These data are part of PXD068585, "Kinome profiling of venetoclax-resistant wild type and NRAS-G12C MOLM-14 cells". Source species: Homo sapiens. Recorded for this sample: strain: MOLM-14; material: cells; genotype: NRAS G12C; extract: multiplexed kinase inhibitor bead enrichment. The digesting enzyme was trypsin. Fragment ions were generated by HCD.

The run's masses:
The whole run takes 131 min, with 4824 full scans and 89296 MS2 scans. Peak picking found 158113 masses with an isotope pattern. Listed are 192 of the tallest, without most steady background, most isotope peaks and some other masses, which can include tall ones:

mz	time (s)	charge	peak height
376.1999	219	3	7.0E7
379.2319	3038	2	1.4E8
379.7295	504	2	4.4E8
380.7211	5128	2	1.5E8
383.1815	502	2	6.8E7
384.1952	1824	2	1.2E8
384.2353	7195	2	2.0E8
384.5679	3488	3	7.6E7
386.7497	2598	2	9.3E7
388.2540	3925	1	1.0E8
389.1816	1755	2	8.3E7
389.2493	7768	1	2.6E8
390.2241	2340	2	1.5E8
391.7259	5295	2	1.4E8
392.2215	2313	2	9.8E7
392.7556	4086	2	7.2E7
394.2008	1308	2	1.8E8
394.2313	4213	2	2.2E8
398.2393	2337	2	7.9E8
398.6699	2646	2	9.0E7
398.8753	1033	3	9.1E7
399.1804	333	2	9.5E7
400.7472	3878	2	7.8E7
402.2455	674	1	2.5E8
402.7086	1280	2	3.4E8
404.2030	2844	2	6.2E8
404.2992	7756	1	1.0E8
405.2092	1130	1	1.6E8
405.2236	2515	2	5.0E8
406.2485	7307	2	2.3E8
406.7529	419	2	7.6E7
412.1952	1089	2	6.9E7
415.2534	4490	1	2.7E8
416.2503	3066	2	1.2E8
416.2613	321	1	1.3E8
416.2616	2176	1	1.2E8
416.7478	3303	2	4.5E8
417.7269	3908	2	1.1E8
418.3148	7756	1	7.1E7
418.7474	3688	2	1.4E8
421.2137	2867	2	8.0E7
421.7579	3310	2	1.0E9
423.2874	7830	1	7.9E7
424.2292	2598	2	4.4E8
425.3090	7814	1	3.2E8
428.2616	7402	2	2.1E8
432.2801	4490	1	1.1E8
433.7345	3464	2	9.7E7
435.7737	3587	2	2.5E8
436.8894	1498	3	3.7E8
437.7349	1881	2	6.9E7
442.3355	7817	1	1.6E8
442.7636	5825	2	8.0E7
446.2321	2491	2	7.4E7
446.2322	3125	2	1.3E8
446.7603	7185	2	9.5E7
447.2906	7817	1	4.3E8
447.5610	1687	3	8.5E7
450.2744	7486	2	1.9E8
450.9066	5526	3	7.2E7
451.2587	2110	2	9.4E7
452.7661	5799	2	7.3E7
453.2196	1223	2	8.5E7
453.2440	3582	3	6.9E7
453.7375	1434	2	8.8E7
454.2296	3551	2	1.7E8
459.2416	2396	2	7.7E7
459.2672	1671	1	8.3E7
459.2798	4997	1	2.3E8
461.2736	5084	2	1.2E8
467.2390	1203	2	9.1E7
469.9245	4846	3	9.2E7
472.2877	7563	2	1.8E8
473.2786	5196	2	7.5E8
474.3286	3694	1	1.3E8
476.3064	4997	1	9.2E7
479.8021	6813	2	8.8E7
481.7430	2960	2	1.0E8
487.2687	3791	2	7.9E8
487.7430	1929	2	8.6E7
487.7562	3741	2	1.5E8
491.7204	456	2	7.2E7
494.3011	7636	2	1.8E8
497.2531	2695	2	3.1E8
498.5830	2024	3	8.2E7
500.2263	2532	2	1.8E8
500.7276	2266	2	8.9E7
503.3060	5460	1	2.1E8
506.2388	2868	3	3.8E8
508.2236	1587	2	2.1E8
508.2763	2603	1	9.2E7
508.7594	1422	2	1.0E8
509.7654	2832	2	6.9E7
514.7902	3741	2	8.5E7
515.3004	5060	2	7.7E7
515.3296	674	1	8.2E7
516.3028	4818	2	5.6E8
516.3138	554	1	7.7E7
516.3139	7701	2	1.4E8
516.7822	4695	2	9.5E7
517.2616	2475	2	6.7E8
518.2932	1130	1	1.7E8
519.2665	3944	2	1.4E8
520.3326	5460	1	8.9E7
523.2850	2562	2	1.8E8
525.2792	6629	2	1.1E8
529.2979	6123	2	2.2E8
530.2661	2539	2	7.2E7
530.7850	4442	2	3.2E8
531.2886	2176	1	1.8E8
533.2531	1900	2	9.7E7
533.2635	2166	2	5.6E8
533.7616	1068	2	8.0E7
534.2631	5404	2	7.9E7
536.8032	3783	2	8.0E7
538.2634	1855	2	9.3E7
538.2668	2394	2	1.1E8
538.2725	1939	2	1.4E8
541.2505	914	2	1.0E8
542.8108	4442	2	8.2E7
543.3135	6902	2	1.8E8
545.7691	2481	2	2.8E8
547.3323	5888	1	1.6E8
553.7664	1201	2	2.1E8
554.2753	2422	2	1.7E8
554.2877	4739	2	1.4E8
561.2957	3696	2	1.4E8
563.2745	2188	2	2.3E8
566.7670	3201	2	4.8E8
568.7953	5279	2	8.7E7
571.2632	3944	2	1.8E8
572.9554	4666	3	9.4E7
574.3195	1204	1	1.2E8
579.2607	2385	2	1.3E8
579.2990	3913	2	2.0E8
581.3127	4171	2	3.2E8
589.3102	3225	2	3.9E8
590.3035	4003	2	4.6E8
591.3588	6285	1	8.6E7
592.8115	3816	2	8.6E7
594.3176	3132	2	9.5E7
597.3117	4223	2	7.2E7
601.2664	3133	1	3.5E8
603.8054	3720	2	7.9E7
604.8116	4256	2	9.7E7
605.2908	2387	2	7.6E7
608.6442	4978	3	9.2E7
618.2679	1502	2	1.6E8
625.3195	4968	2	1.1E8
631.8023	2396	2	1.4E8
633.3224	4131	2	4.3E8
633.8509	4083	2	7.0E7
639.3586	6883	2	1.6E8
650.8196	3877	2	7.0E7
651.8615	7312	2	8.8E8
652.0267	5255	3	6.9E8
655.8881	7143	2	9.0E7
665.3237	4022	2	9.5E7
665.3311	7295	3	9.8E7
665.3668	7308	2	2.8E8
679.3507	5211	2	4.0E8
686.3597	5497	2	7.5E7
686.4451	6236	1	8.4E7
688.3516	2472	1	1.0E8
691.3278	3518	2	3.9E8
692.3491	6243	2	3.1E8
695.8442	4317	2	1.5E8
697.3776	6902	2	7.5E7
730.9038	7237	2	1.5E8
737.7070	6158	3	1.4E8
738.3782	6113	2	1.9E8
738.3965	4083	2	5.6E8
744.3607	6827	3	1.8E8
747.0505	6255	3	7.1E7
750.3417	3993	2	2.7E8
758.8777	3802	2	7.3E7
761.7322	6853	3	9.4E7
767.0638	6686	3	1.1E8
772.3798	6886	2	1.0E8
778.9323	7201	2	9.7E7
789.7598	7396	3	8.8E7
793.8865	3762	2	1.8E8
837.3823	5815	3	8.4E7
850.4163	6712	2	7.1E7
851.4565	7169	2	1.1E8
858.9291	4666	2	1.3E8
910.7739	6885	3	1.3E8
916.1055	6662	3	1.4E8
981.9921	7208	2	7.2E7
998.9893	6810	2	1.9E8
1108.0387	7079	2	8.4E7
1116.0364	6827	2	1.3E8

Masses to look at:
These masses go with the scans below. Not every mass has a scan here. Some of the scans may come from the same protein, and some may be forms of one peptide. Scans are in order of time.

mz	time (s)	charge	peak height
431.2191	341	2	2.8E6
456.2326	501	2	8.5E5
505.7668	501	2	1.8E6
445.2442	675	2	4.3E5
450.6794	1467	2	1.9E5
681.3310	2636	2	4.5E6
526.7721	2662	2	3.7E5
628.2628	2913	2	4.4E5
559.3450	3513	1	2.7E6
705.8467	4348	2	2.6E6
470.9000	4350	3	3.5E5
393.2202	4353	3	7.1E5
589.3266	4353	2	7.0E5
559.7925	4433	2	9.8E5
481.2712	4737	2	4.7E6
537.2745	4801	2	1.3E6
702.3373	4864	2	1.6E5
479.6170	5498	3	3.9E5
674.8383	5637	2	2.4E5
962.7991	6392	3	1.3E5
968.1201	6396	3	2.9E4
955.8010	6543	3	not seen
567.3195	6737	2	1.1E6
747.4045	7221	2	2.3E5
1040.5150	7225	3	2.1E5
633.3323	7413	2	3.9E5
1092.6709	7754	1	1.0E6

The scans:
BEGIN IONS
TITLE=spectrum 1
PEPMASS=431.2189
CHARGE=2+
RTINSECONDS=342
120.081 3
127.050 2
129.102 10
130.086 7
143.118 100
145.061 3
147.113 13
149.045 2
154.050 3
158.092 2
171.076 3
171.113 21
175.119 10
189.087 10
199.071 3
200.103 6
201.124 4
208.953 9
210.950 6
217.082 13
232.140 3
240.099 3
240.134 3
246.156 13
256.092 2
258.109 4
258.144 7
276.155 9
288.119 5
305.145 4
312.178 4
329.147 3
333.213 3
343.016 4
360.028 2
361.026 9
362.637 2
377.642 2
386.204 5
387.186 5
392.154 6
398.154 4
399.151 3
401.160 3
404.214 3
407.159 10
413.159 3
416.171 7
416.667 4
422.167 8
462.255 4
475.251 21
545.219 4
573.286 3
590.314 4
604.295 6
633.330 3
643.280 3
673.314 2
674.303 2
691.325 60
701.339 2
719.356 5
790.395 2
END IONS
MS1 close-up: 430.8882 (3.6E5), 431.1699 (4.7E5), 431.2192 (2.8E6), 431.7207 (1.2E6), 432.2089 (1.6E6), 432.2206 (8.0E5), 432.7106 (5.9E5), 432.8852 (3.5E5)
Fragment ions: 147.113 y1 +K, 276.155 y2 +E, 404.214 y3 +Q, 475.251 y4 +A, 604.295 y5 +E, 691.325 y6 +S, 790.395 y7 +V, 171.113 b2 +AV, 258.144 b3 +S, 387.186 b4 +E, 129.102 y1-H2O, 130.086 y1-NH3, 386.204 y3-H2O, 673.314 y6-H2O, 674.303 y6-NH3, 240.134 b3-H2O, 143.118 a2, 189.087 SE-CO internal, 199.071 SE-H2O internal, 200.103 AQ internal, 217.082 SE internal, 240.099 QE-H2O internal, 258.109 QE internal, 288.119 SEA internal, 329.147 EAQ internal
Peptide candidates:
1. AVSEAQEK (0.99)
Source protein: Serine/threonine-protein kinase N1 (PKN1, Q16512)

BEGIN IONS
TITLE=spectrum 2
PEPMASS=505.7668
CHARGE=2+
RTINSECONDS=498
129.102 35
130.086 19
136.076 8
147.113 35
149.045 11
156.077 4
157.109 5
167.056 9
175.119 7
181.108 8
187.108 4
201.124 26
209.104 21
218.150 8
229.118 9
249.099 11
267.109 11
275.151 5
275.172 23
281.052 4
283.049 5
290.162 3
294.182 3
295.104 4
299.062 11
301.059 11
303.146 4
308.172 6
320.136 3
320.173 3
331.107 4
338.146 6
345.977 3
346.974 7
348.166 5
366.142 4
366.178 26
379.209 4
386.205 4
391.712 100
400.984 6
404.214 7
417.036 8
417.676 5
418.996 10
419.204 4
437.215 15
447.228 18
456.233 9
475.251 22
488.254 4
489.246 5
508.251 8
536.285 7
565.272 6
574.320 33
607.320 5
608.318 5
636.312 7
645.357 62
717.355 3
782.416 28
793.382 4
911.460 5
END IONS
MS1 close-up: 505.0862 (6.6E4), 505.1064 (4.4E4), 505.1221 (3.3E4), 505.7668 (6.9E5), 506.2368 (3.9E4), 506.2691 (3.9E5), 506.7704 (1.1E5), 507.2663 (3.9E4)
Fragment ions: 147.113 y1 +K, 218.150 y2 +A, 275.172 y3 +G, 404.214 y4 +E, 475.251 y5 +A, 574.320 y6 +V, 645.357 y7 +A, 782.416 y8 +H, 391.712 y8²⁺, 911.460 y9 +E, 456.233 y9²⁺, 229.118 b2 +VE, 366.178 b3 +H, 437.215 b4 +A, 536.285 b5 +V, 607.320 b6 +A, 793.382 b8 +EG, 129.102 y1-H2O, 130.086 y1-NH3, 386.205 y4-H2O, 447.228 y9-H2O²⁺, 348.166 b3-H2O, 419.204 b4-H2O, 201.124 a2, 181.108 HA-CO internal, 209.104 HA internal, 249.099 EH-H2O internal, 267.109 EH internal, 308.172 HAV internal, 320.136 EHA-H2O internal, 338.146 EHA internal, 379.209 HAVA internal
Peptide candidates:
1. VEHAVAEGAK (0.99)
Source protein: Serine/threonine-protein kinase N1 (PKN1, Q16512)

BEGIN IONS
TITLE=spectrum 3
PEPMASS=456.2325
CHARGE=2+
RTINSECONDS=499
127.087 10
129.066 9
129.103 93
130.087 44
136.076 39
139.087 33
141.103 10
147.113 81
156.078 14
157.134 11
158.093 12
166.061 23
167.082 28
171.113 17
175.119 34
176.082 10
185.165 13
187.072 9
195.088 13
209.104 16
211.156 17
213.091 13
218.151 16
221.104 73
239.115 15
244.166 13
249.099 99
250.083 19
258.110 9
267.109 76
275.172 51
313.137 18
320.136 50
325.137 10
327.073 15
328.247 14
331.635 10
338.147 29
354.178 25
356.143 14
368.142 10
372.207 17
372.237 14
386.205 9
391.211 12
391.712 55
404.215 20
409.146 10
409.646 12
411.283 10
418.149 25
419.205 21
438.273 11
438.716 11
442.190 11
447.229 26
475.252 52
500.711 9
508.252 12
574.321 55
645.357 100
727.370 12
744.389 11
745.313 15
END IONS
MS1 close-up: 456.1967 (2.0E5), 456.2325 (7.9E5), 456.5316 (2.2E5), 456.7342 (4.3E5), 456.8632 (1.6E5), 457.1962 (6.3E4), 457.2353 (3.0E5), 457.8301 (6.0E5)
Against scan 2, the neutral mass is about 99.07 Da lighter. The two peak together, so the shorter may have broken off the longer in the ion source. The peaks in common include scan 2's y1, y2, y3, y4, y5, y6, y7 and y8²⁺. Moved by the same mass: that scan's b3 to 267.109 (b2 here), b4 to 338.147 (b3 here), b6 to 508.252 (b5 here).
Fragment ions: 147.113 y1 +K, 218.151 y2 +A, 275.172 y3 +G, 404.215 y4 +E, 475.252 y5 +A, 574.321 y6 +V, 645.357 y7 +A, 391.712 y8²⁺ +H, 267.109 b2 +EH, 338.147 b3 +A, 508.252 b5 +VA, 129.103 y1-H2O, 130.087 y1-NH3, 386.205 y4-H2O, 249.099 b2-H2O, 320.136 b3-H2O, 419.205 b4-H2O, 239.115 a2, 447.229 prec-H2O²⁺, 129.066 GA internal, 171.113 AV internal, 187.072 EG internal, 209.104 HA internal, 258.110 AEG internal
Peptide candidates:
1. EHAVAEGAK (0.99)
Source protein: Serine/threonine-protein kinase N1 (PKN1, Q16512)

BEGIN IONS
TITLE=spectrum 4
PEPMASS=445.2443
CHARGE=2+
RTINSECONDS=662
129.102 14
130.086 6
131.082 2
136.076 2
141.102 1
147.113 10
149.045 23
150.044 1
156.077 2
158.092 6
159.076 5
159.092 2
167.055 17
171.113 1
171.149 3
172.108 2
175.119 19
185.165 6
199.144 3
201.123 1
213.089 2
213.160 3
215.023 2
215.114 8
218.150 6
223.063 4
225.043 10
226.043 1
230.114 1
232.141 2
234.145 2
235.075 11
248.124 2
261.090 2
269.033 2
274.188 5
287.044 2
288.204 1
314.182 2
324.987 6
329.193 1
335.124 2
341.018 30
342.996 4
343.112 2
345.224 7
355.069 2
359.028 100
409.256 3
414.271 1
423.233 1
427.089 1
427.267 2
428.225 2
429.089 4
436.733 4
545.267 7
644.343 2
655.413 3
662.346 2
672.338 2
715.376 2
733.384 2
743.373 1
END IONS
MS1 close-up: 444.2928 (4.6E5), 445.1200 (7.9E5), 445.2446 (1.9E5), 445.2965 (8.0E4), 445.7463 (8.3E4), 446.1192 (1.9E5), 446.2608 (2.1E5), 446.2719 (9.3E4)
Fragment ions: 175.119 y1 +R, 232.141 y2 +G, 345.224 y3 +L, 662.346 y6 +TTD, 733.384 y7 +A, 329.193 b3 +RAT, 545.267 b5 +TD, 715.376 b7 +LG, 158.092 y1-NH3, 215.114 y2-NH3, 436.733 prec-NH3²⁺
Peptide candidates:
1. RATTDLGR (0.99)
Source protein: Serine/threonine-protein kinase N1 (PKN1, Q16512)

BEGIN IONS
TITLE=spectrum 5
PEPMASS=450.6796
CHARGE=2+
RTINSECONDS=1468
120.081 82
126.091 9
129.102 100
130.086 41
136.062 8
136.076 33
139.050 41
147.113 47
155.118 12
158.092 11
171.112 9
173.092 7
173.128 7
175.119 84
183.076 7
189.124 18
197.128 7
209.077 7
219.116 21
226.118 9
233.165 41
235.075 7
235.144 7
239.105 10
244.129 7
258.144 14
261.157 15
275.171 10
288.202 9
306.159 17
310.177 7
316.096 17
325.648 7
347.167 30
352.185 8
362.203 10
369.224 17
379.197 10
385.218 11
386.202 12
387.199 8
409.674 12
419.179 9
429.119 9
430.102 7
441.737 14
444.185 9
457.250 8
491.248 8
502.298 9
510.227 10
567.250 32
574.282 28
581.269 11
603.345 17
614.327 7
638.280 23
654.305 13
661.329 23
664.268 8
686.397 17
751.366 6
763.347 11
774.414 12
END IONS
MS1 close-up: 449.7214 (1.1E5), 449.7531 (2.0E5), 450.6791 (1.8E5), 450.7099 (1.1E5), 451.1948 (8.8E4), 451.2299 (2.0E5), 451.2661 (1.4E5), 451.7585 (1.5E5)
Fragment ions: 175.119 y1 +R, 347.167 y3 +GD, 510.227 y4 +Y, 567.250 y5 +G, 158.092 y1-NH3, 316.096 b3-H2O, 136.076 immonium Y
Peptide candidates:
1. EGM[Oxidation]GYGDR (0.98)
Source protein: Serine/threonine-protein kinase N1 (PKN1, Q16512) (or a close relative)
Apparently also in the isolation window: FIM[Oxidation]ESGAK [z=2] - 147.113 y1, 275.171 y3, 362.203 y4, 491.248 y5, 638.280 y6, 751.366 y7

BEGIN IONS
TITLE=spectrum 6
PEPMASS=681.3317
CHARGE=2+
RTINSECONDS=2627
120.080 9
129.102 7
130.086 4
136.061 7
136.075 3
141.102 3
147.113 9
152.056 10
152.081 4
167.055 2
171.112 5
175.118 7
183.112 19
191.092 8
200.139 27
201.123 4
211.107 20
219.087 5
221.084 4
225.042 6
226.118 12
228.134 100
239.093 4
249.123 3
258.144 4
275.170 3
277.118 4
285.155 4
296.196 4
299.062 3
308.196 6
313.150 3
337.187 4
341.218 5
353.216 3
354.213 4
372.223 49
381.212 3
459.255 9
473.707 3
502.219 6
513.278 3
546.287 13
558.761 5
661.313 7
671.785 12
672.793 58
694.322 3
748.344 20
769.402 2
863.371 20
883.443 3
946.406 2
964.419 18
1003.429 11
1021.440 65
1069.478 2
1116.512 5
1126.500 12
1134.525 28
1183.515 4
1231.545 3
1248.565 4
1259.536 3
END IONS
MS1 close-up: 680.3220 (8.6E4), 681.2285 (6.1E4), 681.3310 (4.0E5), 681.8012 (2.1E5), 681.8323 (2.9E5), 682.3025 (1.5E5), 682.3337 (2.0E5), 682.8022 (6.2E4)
Fragment ions: 147.113 y1 +K, 275.170 y2 +Q, 372.223 y3 +P, 459.255 y4 +S, 546.287 y5 +S, 661.313 y6 +D, 748.344 y7 +S, 863.371 y8 +D, 964.419 y9 +T, 1021.440 y10 +G, 1134.525 y11 +L, 1248.565 y12 +N, 228.134 b2 +LN, 341.218 b3 +L, 129.102 y1-H2O, 130.086 y1-NH3, 258.144 y2-NH3, 354.213 y3-H2O, 946.406 y9-H2O, 473.707 y9-H2O²⁺, 1003.429 y10-H2O, 502.219 y10-H2O²⁺, 1116.512 y11-H2O, 558.761 y11-H2O²⁺, 1231.545 y12-NH3, 211.107 b2-NH3, 381.212 b4-NH3, 1069.478 b11-H2O, 200.139 a2, 171.112 LG internal, 226.118 PQ internal, 285.155 NLG internal, 313.150 SPQ internal
Peptide candidates:
1. LNLGTDSDSSPQK (0.99)
Source protein: Serine/threonine-protein kinase N1 (PKN1, Q16512)

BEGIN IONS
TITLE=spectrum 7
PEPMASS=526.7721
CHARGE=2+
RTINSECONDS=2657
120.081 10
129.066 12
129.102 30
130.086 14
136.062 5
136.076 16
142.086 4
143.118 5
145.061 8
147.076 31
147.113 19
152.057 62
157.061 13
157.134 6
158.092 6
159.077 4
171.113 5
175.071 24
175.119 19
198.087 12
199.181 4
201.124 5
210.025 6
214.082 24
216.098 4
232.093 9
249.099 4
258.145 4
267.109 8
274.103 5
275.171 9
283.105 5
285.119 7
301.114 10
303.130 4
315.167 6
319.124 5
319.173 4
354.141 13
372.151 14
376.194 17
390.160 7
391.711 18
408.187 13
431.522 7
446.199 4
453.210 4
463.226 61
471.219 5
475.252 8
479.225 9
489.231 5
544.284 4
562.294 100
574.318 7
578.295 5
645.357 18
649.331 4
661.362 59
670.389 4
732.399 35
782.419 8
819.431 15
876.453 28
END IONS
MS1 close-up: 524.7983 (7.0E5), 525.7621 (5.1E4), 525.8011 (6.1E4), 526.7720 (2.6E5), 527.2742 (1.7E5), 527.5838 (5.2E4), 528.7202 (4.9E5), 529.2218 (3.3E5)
Compared with scan 2, this peptide measures about 42.01 Da heavier. Shared peaks include that scan's y1, y3, y5, y6, y7, y8 and y8²⁺. Shifted by that mass: scan 2's b3 to 408.187, b4 to 479.225, b5 to 578.295, b6 to 649.331.
Fragment ions: 147.113 y1 +K, 275.171 y3 +GA, 475.252 y5 +AE, 574.318 y6 +V, 645.357 y7 +A, 782.419 y8 +H, 391.711 y8²⁺, 142.086 b1 +[Acetyl]-V, 408.187 b3 +EH, 479.225 b4 +A, 578.295 b5 +V, 649.331 b6 +A, 129.102 y1-H2O, 130.086 y1-NH3, 201.124 y2-NH3, 258.145 y3-NH3
Peptide candidates:
1. [Acetyl]-VEHAVAEGAK (0.85)
Source protein: Serine/threonine-protein kinase N1 (PKN1, Q16512)

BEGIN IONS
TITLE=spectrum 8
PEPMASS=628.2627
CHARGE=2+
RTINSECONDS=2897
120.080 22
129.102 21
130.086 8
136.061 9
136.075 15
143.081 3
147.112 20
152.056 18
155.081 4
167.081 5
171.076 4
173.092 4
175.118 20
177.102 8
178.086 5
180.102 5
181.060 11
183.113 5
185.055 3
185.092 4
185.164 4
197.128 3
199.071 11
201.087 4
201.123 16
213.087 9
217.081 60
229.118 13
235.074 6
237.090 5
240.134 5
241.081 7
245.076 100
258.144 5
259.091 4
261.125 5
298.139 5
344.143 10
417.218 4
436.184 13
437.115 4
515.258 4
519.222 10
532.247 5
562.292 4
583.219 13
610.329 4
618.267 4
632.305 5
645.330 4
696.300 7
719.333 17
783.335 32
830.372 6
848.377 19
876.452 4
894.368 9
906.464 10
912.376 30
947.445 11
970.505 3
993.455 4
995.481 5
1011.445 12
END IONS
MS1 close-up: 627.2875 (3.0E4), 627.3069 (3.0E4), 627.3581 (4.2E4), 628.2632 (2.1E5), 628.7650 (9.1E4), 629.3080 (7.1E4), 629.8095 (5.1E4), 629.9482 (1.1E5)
Fragment ions: 147.112 y1 +K, 436.184 y3 +C[Carbamidomethyl]E, 583.219 y4 +M[Oxidation], 696.300 y5 +L, 783.335 y6 +S, 912.376 y7 +E, 1011.445 y8 +V, 245.076 b2 +DE, 344.143 b3 +V, 129.102 y1-H2O, 130.086 y1-NH3, 258.144 y2-H2O, 519.222 y4-CH4SO, 632.305 y5-CH4SO, 719.333 y6-CH4SO, 848.377 y7-CH4SO, 894.368 y7-H2O, 947.445 y8-CH4SO, 217.081 a2, 183.113 SL-H2O internal, 201.123 SL internal, 229.118 EV internal, 261.125 LM[Oxidation] internal, 437.115 M[Oxidation]C[Carbamidomethyl]E internal
Peptide candidates:
1. DEVESLM[Oxidation]C[Carbamidomethyl]EK (0.99)
Source protein: Serine/threonine-protein kinase N1 (PKN1, Q16512)

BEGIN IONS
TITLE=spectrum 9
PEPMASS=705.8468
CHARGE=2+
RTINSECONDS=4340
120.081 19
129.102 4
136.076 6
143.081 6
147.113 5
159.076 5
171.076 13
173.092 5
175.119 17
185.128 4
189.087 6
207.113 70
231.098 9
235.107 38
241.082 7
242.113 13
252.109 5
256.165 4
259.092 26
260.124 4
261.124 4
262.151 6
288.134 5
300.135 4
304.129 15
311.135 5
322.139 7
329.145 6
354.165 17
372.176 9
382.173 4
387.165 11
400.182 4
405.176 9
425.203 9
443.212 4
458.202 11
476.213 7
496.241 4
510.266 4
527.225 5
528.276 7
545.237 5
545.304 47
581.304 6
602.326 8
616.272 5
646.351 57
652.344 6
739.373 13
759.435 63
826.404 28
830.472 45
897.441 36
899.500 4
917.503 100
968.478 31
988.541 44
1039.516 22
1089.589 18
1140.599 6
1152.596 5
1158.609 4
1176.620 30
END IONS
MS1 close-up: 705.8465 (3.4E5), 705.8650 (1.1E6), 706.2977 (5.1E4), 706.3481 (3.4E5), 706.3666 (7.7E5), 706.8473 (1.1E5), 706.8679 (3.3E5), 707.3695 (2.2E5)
Fragment ions: 175.119 y1 +R, 510.266 y4 +FST, 581.304 y5 +A, 652.344 y6 +A, 739.373 y7 +S, 826.404 y8 +S, 897.441 y9 +A, 968.478 y10 +A, 1039.516 y11 +A, 1152.596 y12 +L, 259.092 b2 +EE, 372.176 b3 +L, 443.212 b4 +A, 241.082 b2-H2O, 354.165 b3-H2O, 425.203 b4-H2O, 496.241 b5-H2O, 231.098 a2, 256.165 LAA internal, 120.081 immonium F
Peptide candidates:
1. EELAAASSAAFSTR (0.99)
Source protein: Serine/threonine-protein kinase N1 (PKN1, Q16512)

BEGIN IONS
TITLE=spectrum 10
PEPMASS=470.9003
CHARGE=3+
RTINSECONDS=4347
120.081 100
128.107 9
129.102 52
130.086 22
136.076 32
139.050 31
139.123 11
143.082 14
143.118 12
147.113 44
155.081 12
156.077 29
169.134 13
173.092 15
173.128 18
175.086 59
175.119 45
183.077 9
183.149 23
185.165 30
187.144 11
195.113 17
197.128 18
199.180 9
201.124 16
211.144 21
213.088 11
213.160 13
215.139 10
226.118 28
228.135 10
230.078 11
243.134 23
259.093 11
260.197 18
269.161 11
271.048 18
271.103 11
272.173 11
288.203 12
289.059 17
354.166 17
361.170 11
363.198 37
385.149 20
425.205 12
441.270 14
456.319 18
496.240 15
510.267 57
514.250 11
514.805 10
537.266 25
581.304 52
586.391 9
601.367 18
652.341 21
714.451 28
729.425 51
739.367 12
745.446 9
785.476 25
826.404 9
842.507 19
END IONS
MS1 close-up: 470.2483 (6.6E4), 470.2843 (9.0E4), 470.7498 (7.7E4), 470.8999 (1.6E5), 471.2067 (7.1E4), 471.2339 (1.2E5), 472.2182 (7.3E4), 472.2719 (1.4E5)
Same neutral mass as scan 9, at another charge and at about the same time. Recurring here: scan 9's b2, y1, y4, y5, y6, y7 and y8.
Fragment ions: 175.119 y1 +R, 363.198 y3 +ST, 510.267 y4 +F, 581.304 y5 +A, 652.341 y6 +A, 739.367 y7 +S, 826.404 y8 +S, 259.093 b2 +EE, 514.250 b5 +LAA, 354.166 b3-H2O, 425.205 b4-H2O, 496.240 b5-H2O, 120.081 immonium F
Peptide candidates:
1. EELAAASSAAFSTR (0.99)
Source protein: Serine/threonine-protein kinase N1 (PKN1, Q16512)

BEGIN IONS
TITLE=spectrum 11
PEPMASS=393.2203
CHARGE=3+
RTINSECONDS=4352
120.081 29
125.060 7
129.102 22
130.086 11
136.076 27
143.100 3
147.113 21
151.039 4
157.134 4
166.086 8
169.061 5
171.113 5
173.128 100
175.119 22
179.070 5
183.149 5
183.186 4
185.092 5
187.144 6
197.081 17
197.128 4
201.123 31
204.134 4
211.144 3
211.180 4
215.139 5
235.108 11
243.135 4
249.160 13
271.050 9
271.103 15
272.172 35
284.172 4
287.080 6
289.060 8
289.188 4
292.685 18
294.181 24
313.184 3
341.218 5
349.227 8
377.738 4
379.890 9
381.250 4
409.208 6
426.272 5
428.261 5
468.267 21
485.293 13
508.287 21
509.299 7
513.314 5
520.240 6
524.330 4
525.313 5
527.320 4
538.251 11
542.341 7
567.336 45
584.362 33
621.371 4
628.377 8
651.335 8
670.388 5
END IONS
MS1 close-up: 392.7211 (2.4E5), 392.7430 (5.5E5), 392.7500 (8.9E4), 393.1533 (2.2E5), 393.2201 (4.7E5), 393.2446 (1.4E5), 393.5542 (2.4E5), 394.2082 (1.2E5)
Fragment ions: 147.113 y1 +K, 294.181 y2 +F, 409.208 y3 +D, 538.251 y4 +E, 651.335 y5 +L, 313.184 b3 +KSP, 426.272 b4 +L, 527.320 b5 +T, 129.102 y1-H2O, 130.086 y1-NH3, 520.240 y4-H2O, 120.081 immonium F
Peptide candidates:
1. KSPLTLEDFK (0.99)
Source protein: Serine/threonine-protein kinase N1 (PKN1, Q16512)

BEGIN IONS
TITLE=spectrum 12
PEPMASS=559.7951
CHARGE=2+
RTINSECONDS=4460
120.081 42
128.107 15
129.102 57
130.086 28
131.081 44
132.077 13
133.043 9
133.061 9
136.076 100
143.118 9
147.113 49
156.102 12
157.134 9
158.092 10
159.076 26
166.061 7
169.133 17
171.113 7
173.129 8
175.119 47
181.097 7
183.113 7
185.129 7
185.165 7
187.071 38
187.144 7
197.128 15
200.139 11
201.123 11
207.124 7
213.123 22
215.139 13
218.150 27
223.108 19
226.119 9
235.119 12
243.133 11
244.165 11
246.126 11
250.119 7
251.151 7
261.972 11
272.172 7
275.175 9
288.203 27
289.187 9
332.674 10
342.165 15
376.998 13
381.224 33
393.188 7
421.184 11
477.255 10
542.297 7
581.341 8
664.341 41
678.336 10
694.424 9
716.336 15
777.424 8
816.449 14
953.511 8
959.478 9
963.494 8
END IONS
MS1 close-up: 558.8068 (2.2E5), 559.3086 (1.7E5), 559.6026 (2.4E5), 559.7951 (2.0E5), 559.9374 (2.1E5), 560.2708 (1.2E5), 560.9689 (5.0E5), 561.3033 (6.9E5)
Fragment ions: 147.113 y1 +K, 244.165 y2 +P, 381.224 y3 +H, 664.341 y6 +PAD, 332.674 y6²⁺, 777.424 y7 +L, 963.494 y9 +GE, 156.102 b1 +[Acetyl]-L, 213.123 b2 +G, 342.165 b3 +E, 129.102 y1-H2O, 130.086 y1-NH3, 128.107 a1, 185.129 a2, 421.184 PADH internal
Peptide candidates:
1. [Acetyl]-LGELPADHPK (0.85)
Source protein: Serine/threonine-protein kinase N1 (PKN1, Q16512)

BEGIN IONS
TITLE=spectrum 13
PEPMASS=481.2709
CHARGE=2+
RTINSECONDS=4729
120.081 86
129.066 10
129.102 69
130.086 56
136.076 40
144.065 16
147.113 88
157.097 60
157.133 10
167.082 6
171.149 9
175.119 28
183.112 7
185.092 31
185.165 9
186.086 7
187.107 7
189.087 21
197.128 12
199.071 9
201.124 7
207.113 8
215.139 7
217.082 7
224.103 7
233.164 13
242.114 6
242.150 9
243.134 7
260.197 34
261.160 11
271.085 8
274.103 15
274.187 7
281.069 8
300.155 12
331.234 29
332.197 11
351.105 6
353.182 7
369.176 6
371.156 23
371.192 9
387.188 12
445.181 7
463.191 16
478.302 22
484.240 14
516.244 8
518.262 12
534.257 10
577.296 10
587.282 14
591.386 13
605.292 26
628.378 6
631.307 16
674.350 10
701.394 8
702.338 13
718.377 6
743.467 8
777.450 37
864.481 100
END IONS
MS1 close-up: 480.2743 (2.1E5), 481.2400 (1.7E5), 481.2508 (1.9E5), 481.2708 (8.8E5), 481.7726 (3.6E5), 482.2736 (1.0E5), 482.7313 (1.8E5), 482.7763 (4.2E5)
Fragment ions: 147.113 y1 +K, 260.197 y2 +I, 331.234 y3 +A, 478.302 y4 +F, 591.386 y5 +L, 777.450 y7 +GE, 864.481 y8 +S, 185.092 b2 +PS, 242.114 b3 +G, 371.156 b4 +E, 484.240 b5 +L, 631.307 b6 +F, 702.338 b7 +A, 129.102 y1-H2O, 130.086 y1-NH3, 167.082 b2-H2O, 224.103 b3-H2O, 157.097 a2, 674.350 a7, 215.139 EL-CO internal, 233.164 LF-CO internal, 243.134 EL internal, 261.160 LF internal, 274.103 SGE internal, 300.155 GEL internal, 332.197 LFA internal, 387.188 SGEL internal, 120.081 immonium F
Peptide candidates:
1. PSGELFAIK (0.99)
Source protein: Serine/threonine-protein kinase N1 (PKN1, Q16512)

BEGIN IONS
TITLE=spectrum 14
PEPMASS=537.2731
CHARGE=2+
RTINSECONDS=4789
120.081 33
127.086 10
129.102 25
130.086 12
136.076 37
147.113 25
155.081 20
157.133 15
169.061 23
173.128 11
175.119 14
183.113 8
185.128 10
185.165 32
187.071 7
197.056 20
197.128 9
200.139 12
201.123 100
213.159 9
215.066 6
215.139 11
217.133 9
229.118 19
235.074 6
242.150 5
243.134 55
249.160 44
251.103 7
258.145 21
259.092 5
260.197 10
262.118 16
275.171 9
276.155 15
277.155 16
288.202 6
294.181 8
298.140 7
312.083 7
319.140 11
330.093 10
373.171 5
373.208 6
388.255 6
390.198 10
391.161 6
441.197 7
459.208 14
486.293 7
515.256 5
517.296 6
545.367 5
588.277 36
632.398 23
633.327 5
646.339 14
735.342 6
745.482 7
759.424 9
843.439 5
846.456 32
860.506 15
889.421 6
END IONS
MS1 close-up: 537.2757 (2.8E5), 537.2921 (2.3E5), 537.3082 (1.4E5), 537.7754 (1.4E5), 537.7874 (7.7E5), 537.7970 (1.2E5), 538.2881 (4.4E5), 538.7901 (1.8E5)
Fragment ions: 319.140 y2 +HY, 588.277 y5 +PAT, 735.342 y6 +F, 889.421 y8 +GP, 185.128 b2 +LA, 242.150 b3 +G, 157.133 a2, 120.081 immonium F, 136.076 immonium Y
Peptide candidates:
1. LAGPFPATHY (0.65)
Source protein: Serine/threonine-protein kinase N1 (PKN1, Q16512), if the peptide is right

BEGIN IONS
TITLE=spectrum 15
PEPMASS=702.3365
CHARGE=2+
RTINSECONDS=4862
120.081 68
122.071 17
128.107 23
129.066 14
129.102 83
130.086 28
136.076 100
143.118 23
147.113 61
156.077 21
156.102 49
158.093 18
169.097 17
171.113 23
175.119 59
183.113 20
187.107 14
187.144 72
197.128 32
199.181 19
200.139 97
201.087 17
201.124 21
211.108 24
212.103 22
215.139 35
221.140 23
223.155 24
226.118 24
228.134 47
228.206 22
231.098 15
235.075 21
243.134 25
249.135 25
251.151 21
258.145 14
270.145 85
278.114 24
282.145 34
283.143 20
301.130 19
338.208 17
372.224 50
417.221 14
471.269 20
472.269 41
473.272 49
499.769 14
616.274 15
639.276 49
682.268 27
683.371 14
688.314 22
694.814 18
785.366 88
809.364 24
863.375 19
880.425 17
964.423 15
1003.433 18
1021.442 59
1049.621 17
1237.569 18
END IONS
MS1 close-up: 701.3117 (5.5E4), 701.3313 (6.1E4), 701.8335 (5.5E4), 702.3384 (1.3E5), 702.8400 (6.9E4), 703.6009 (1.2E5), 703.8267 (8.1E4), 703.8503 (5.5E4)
Compared with scan 6, the neutral mass is about 42.01 Da heavier. Recurring here: that scan's y1, y3, y8, y9 and y10. Moved by the same mass: that scan's b2 to 270.145.
Fragment ions: 147.113 y1 +K, 372.224 y3 +PQ, 863.375 y8, 964.423 y9 +T, 1021.442 y10 +G, 156.102 b1 +[Acetyl]-L, 270.145 b2 +N, 129.102 y1-H2O, 130.086 y1-NH3, 258.145 y2-NH3, 1003.433 y10-H2O, 616.274 y12-NH3²⁺, 128.107 a1
Peptide candidates:
1. [Acetyl]-LNLGTDSDSSPQK (0.85)
Source protein: Serine/threonine-protein kinase N1 (PKN1, Q16512)

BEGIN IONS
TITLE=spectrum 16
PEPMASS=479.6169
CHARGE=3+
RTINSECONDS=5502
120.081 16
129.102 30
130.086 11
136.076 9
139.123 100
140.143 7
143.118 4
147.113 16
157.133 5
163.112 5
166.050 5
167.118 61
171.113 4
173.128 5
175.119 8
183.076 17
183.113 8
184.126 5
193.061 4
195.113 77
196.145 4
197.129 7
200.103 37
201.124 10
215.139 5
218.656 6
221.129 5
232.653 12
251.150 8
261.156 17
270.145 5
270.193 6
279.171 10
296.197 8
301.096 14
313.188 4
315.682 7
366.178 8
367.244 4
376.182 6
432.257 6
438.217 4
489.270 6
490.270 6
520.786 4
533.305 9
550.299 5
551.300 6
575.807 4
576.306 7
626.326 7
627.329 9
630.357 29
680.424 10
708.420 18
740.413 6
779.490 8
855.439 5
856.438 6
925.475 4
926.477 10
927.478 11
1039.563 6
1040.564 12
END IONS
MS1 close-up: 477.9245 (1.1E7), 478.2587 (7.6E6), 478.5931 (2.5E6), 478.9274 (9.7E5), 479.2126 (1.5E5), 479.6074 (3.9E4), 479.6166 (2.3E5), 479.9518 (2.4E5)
Fragment ions: 175.119 y1 +R, 432.257 y4 +LSG, 533.305 y5 +T, 630.357 y6 +P, 315.682 y6²⁺, 270.193 b2 +RL, 367.244 b3 +P, 184.126 b3²⁺, 232.653 b4²⁺ +P, 708.420 b6 +PF, 680.424 a6, 120.081 immonium F
Peptide candidates:
1. RLPPPFVPTLSGR (0.99)
Source protein: Serine/threonine-protein kinase N1 (PKN1, Q16512)

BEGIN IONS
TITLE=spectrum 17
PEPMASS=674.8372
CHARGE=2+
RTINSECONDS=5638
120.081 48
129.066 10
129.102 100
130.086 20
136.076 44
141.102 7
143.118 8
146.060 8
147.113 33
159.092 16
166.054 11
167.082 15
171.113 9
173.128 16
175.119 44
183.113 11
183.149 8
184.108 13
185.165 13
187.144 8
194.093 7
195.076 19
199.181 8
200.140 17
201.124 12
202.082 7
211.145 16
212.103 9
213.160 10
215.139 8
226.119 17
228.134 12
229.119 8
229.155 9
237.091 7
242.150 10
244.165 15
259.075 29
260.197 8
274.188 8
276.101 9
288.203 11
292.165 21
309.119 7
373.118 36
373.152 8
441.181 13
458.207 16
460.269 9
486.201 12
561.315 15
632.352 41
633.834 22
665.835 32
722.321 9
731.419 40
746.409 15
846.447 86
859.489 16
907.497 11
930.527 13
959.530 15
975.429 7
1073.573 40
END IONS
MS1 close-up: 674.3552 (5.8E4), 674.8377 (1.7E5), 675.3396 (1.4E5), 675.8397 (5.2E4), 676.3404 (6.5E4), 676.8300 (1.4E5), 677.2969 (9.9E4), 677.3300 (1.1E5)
Fragment ions: 175.119 y1 +R, 274.188 y2 +V, 460.269 y3 +W, 561.315 y4 +T, 632.352 y5 +A, 731.419 y6 +V, 846.447 y7 +D, 959.530 y8 +I, 1073.573 y9 +N, 276.101 b2 +QM[Oxidation], 212.103 b2-CH4SO, 259.075 b2-NH3, 373.118 b3-NH3, 486.201 b4-NH3, 665.835 prec-H2O²⁺, 159.092 immonium W
Peptide candidates:
1. QM[Oxidation]NIDVATWVR (0.99)
Source protein: Serine/threonine-protein kinase N1 (PKN1, Q16512)

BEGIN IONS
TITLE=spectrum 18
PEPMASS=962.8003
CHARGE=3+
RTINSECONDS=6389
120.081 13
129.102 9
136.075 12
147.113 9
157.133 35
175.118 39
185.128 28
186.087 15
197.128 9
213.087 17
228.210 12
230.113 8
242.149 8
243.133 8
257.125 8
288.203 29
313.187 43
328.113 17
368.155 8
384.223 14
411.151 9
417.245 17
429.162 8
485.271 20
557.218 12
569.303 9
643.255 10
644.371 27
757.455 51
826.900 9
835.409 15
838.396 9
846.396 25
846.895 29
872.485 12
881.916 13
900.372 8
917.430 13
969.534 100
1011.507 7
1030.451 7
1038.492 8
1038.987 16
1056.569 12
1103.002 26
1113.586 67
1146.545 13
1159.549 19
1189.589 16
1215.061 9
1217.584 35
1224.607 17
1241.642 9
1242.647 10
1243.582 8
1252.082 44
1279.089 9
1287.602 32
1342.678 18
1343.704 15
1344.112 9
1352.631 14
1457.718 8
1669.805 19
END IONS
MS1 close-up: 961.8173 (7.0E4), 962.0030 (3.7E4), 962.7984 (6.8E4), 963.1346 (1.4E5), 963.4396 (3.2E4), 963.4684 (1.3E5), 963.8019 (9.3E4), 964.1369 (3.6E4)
Fragment ions: nothing assigned
Peptide candidates: unidentified

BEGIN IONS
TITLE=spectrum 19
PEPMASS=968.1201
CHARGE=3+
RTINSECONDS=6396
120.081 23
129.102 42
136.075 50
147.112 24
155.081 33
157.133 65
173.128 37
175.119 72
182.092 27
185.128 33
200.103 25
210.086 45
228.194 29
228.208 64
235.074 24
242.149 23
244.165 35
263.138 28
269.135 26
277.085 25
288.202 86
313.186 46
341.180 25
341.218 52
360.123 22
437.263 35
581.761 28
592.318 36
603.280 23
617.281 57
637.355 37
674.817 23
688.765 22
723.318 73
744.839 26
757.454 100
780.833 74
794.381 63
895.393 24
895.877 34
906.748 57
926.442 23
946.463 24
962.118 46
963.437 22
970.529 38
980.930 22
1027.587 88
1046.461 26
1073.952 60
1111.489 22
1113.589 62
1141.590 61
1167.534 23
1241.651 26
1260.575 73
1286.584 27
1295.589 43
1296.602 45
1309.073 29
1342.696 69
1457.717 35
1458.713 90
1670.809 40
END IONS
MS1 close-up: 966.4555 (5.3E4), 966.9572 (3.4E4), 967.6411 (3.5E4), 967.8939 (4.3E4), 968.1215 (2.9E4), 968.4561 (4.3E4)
Fragment ions: 175.119 y1 +R, 288.202 y2 +L, 757.454 y7, 1113.589 y11, 1241.651 y12 +Q, 1342.696 y13 +T, 1457.717 y14 +D, 1167.534 y22²⁺, 1295.589 y25²⁺ +AGQ, 906.748 y26³⁺ +Q, 185.128 b2 +AL, 313.186 b3 +Q, 1286.584 y25-H2O²⁺, 157.133 a2, 962.118 prec-H2O³⁺, 242.149 LGA internal, 341.218 LGAV internal
Peptide candidates:
1. ALQAGQLENQAAPDDTQGSPDLGAVELR, carrying a calcium ion in place of two protons (+37.947 Da) at an undetermined site (0.40)
Source protein: Serine/threonine-protein kinase N1 (PKN1, Q16512), if the peptide is right

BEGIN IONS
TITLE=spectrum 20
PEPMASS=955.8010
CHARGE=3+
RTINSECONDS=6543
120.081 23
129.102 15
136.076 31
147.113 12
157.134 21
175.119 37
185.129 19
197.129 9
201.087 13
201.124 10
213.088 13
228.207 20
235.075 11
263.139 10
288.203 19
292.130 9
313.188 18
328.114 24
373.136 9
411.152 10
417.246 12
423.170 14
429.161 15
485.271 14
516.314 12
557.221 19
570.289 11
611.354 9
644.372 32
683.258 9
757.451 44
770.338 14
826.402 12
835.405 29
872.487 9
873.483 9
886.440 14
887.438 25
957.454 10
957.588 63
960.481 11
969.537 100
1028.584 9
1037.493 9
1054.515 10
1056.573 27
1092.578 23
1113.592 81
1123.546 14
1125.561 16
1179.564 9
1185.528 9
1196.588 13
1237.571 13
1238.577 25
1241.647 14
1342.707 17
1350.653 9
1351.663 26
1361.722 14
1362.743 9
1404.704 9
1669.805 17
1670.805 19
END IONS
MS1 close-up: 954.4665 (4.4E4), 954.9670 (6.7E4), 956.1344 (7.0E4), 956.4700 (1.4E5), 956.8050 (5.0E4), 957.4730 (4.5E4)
Fragment ions: 175.119 y1 +R, 288.203 y2 +L, 417.246 y3 +E, 516.314 y4 +V, 644.372 y6 +GA, 757.451 y7 +L, 872.487 y8 +D, 969.537 y9 +P, 485.271 y9²⁺, 1056.573 y10 +S, 1113.592 y11 +G, 1241.647 y12 +Q, 1342.707 y13 +T, 1669.805 y16 +PDD, 835.405 y16²⁺, 185.129 b2 +AL, 313.188 b3 +Q, 570.289 b6 +AGQ[Deamidated], 1054.515 b10, 1125.561 b11 +A, 1196.588 b12 +A, 826.402 y16-H2O²⁺, 1037.493 b10-NH3, 1179.564 b12-NH3, 157.134 a2, 213.088 PD internal, 328.114 PDD internal, 429.161 PDDT internal, 557.221 PDDTQ internal, 1670.805 y16 isotope
Peptide candidates:
1. ALQAGQ[Deamidated]LENQAAPDDTQGSPDLGAVELR (0.90)
Source protein: Serine/threonine-protein kinase N1 (PKN1, Q16512)

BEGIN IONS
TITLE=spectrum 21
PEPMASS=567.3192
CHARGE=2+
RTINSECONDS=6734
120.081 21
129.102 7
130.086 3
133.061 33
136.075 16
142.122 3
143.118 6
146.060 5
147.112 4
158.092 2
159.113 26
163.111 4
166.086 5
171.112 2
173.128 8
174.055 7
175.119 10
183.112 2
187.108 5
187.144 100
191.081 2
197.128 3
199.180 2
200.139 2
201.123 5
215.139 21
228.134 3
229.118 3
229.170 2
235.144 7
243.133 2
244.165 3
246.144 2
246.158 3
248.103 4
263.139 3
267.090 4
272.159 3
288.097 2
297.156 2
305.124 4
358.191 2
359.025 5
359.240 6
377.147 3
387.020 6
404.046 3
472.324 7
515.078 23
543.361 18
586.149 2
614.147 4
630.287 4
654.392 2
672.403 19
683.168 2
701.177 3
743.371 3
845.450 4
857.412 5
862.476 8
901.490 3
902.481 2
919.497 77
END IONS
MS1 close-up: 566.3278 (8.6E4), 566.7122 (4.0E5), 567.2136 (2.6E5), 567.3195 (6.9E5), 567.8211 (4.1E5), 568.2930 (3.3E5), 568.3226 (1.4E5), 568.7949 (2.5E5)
Fragment ions: 175.119 y1 +R, 246.158 y2 +A, 359.240 y3 +L, 472.324 y4 +L, 543.361 y5 +A, 672.403 y6 +E, 862.476 y7 +W[Trp->Kynurenin], 919.497 y8 +G, 215.139 b2 +TL, 272.159 b3 +G, 158.092 y1-NH3, 654.392 y6-H2O, 845.450 y7-NH3, 901.490 y8-H2O, 197.128 b2-H2O, 187.144 a2, 244.165 a3, 143.118 LG-CO internal, 171.112 LG internal, 248.103 GW[Trp->Kynurenin] internal, 377.147 GW[Trp->Kynurenin]E internal
Peptide candidates:
1. TLGW[Trp->Kynurenin]EALLAR (0.90)
Source protein: Serine/threonine-protein kinase N1 (PKN1, Q16512)

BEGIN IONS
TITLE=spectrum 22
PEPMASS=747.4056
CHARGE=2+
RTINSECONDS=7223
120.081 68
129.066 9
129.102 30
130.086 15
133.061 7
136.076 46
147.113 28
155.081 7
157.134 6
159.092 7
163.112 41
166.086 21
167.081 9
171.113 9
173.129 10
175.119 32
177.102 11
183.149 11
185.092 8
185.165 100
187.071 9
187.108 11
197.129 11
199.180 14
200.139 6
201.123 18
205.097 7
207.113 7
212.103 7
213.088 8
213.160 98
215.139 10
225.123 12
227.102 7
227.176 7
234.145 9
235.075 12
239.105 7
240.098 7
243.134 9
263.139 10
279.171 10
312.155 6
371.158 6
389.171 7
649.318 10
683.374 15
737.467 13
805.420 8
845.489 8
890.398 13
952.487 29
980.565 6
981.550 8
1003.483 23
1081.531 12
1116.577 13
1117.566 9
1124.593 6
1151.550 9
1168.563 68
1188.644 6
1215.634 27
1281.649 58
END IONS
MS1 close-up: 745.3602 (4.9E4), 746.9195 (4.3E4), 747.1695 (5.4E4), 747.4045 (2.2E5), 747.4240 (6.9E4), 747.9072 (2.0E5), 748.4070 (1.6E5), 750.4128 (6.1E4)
Fragment ions: 166.086 y1 +F, 279.171 y2 +L, 649.318 y6, 805.420 y7 +R, 952.487 y8 +F, 1081.531 y9 +E, 1168.563 y10 +S, 1281.649 y11 +L, 213.160 b2 +VL, 845.489 b7, 1215.634 b11, 185.165 a2, 167.081 PS-H2O internal, 173.129 LS-CO internal, 185.092 PS internal, 187.071 GE internal, 199.180 LL-CO internal, 201.123 LS internal, 215.139 EL-CO internal, 225.123 EL-H2O internal, 227.176 LL internal, 243.134 EL internal, 371.158 PSGE internal, 120.081 immonium F
Peptide candidates:
1. VLLSEFRPSGELF (0.99)
Source protein: Serine/threonine-protein kinase N1 (PKN1, Q16512)

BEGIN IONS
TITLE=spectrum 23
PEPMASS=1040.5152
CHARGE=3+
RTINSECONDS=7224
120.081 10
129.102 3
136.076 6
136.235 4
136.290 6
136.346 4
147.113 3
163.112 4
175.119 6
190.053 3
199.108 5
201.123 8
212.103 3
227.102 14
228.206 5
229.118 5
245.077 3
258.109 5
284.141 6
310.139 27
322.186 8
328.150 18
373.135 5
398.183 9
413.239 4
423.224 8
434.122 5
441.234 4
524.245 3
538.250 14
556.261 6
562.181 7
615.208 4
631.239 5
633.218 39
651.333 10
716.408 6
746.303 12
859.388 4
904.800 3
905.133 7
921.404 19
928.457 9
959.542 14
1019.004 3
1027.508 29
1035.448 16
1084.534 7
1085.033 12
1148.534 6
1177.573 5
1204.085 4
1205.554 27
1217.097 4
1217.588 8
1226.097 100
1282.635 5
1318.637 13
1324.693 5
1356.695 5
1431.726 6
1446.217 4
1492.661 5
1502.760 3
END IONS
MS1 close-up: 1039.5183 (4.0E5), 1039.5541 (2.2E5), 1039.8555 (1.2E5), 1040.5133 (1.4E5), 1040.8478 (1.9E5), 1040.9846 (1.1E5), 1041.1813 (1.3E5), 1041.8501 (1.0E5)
Fragment ions: 175.119 y1 +R, 716.408 y6, 959.542 y8 +SR, 928.457 y18²⁺, 1027.508 y20²⁺ +PT, 1084.534 y21²⁺ +N, 1177.573 y22²⁺ +W, 1226.097 y23²⁺ +P, 1282.635 y24²⁺ +I, 1446.217 y27²⁺ +PET, 1502.760 y28²⁺ +L, 229.118 b2 +DL, 556.261 b5 +PET, 1019.004 y20-NH3²⁺, 1217.097 y23-H2O²⁺, 1217.588 y23-NH3²⁺, 538.250 b5-H2O, 651.333 b6-H2O, 201.123 a2, 199.108 PT internal, 212.103 NP internal, 227.102 PE internal, 284.141 PW internal, 310.139 PET-H2O internal, 328.150 PET internal, 398.183 PWN internal, 441.234 LPET internal, 120.081 immonium F, 1085.033 y21²⁺ isotope
Peptide candidates:
1. DLPETIPWNPTPSMGGPGTPDSRPPFLSR (0.90)
Source protein: Serine/threonine-protein kinase N1 (PKN1, Q16512)

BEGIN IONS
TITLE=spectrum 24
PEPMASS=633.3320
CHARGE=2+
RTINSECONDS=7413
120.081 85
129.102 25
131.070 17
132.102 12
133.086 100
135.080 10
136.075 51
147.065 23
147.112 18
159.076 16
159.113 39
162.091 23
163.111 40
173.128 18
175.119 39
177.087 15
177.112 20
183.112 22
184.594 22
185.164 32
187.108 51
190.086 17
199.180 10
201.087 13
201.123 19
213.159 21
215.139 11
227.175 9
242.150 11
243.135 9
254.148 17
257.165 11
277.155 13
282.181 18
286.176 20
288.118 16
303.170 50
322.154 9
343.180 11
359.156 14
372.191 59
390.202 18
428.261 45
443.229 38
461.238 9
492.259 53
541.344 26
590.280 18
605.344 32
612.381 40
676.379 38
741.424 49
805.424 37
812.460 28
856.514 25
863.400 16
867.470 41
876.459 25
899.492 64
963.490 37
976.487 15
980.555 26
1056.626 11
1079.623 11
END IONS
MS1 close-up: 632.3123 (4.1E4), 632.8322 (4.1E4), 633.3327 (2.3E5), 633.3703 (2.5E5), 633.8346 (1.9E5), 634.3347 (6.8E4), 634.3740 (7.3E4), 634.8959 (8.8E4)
Fragment ions: 175.119 y1 +R, 322.154 y2 +M[Oxidation], 492.259 y4 +GI, 605.344 y5 +I, 676.379 y6 +A, 805.424 y7 +E, 876.459 y8 +A, 963.490 y9 +S, 190.086 b1 +[Acetyl]-F, 303.170 b2 +L, 390.202 b3 +S, 461.238 b4 +A, 590.280 b5 +E, 428.261 y4-CH4SO, 541.344 y5-CH4SO, 612.381 y6-CH4SO, 741.424 y7-CH4SO, 812.460 y8-CH4SO, 899.492 y9-CH4SO, 372.191 b3-H2O, 443.229 b4-H2O, 162.091 a1, 242.150 AIG internal, 288.118 SAE internal, 359.156 SAEA internal, 120.081 immonium F
Peptide candidates:
1. [Acetyl]-FLSAEAIGIM[Oxidation]R (0.90)
Source protein: Serine/threonine-protein kinase N1 (PKN1, Q16512)

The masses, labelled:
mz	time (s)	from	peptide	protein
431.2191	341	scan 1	AVSEAQEK	PKN1
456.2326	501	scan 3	EHAVAEGAK	PKN1
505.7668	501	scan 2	VEHAVAEGAK	PKN1
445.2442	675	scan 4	RATTDLGR	PKN1
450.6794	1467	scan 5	EGM[Oxidation]GYGDR	PKN1 (or a close relative)
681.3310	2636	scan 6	LNLGTDSDSSPQK	PKN1
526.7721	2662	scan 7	[Acetyl]-VEHAVAEGAK	PKN1
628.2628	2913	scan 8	DEVESLM[Oxidation]C[Carbamidomethyl]EK	PKN1
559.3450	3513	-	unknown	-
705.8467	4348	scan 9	EELAAASSAAFSTR	PKN1
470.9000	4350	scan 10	EELAAASSAAFSTR	PKN1
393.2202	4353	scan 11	KSPLTLEDFK	PKN1
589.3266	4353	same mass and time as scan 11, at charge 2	KSPLTLEDFK	PKN1
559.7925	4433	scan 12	[Acetyl]-LGELPADHPK	PKN1
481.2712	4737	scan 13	PSGELFAIK	PKN1
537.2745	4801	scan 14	LAGPFPATHY (uncertain)	PKN1, if the peptide is right
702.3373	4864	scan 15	[Acetyl]-LNLGTDSDSSPQK	PKN1
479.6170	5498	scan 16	RLPPPFVPTLSGR	PKN1
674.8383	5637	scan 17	QM[Oxidation]NIDVATWVR	PKN1
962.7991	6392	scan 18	unknown	-
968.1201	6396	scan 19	ALQAGQLENQAAPDDTQGSPDLGAVELR with a calcium ion in place of two protons (+37.947 Da) (unlocalised) (only a guess)	PKN1, if the peptide is right
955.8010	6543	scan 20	ALQAGQ[Deamidated]LENQAAPDDTQGSPDLGAVELR	PKN1
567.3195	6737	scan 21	TLGW[Trp->Kynurenin]EALLAR	PKN1
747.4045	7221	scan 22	VLLSEFRPSGELF	PKN1
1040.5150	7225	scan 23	DLPETIPWNPTPSMGGPGTPDSRPPFLSR	PKN1
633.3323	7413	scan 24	[Acetyl]-FLSAEAIGIM[Oxidation]R	PKN1
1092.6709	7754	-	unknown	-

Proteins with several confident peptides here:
- Scans 1, 2, 3, 4, 5, 6, 7, 8, 9, 10, 11, 12, 13, 15, 16, 17, 20, 21, 22, 23 and 24: 18 peptides of Serine/threonine-protein kinase N1 (PKN1, Q16512). These scans cover residues 61-68, 187-214, 224-233, 249-256, 275-284, 290-303, 335-363, 507-517, 553-565, 607-616, 629-644, 655-664, 764-771, 837-847 and 876-898 of its 942 residues. 1 of the peptides could also come from a close relative. Scans 14 and 19 may belong here too.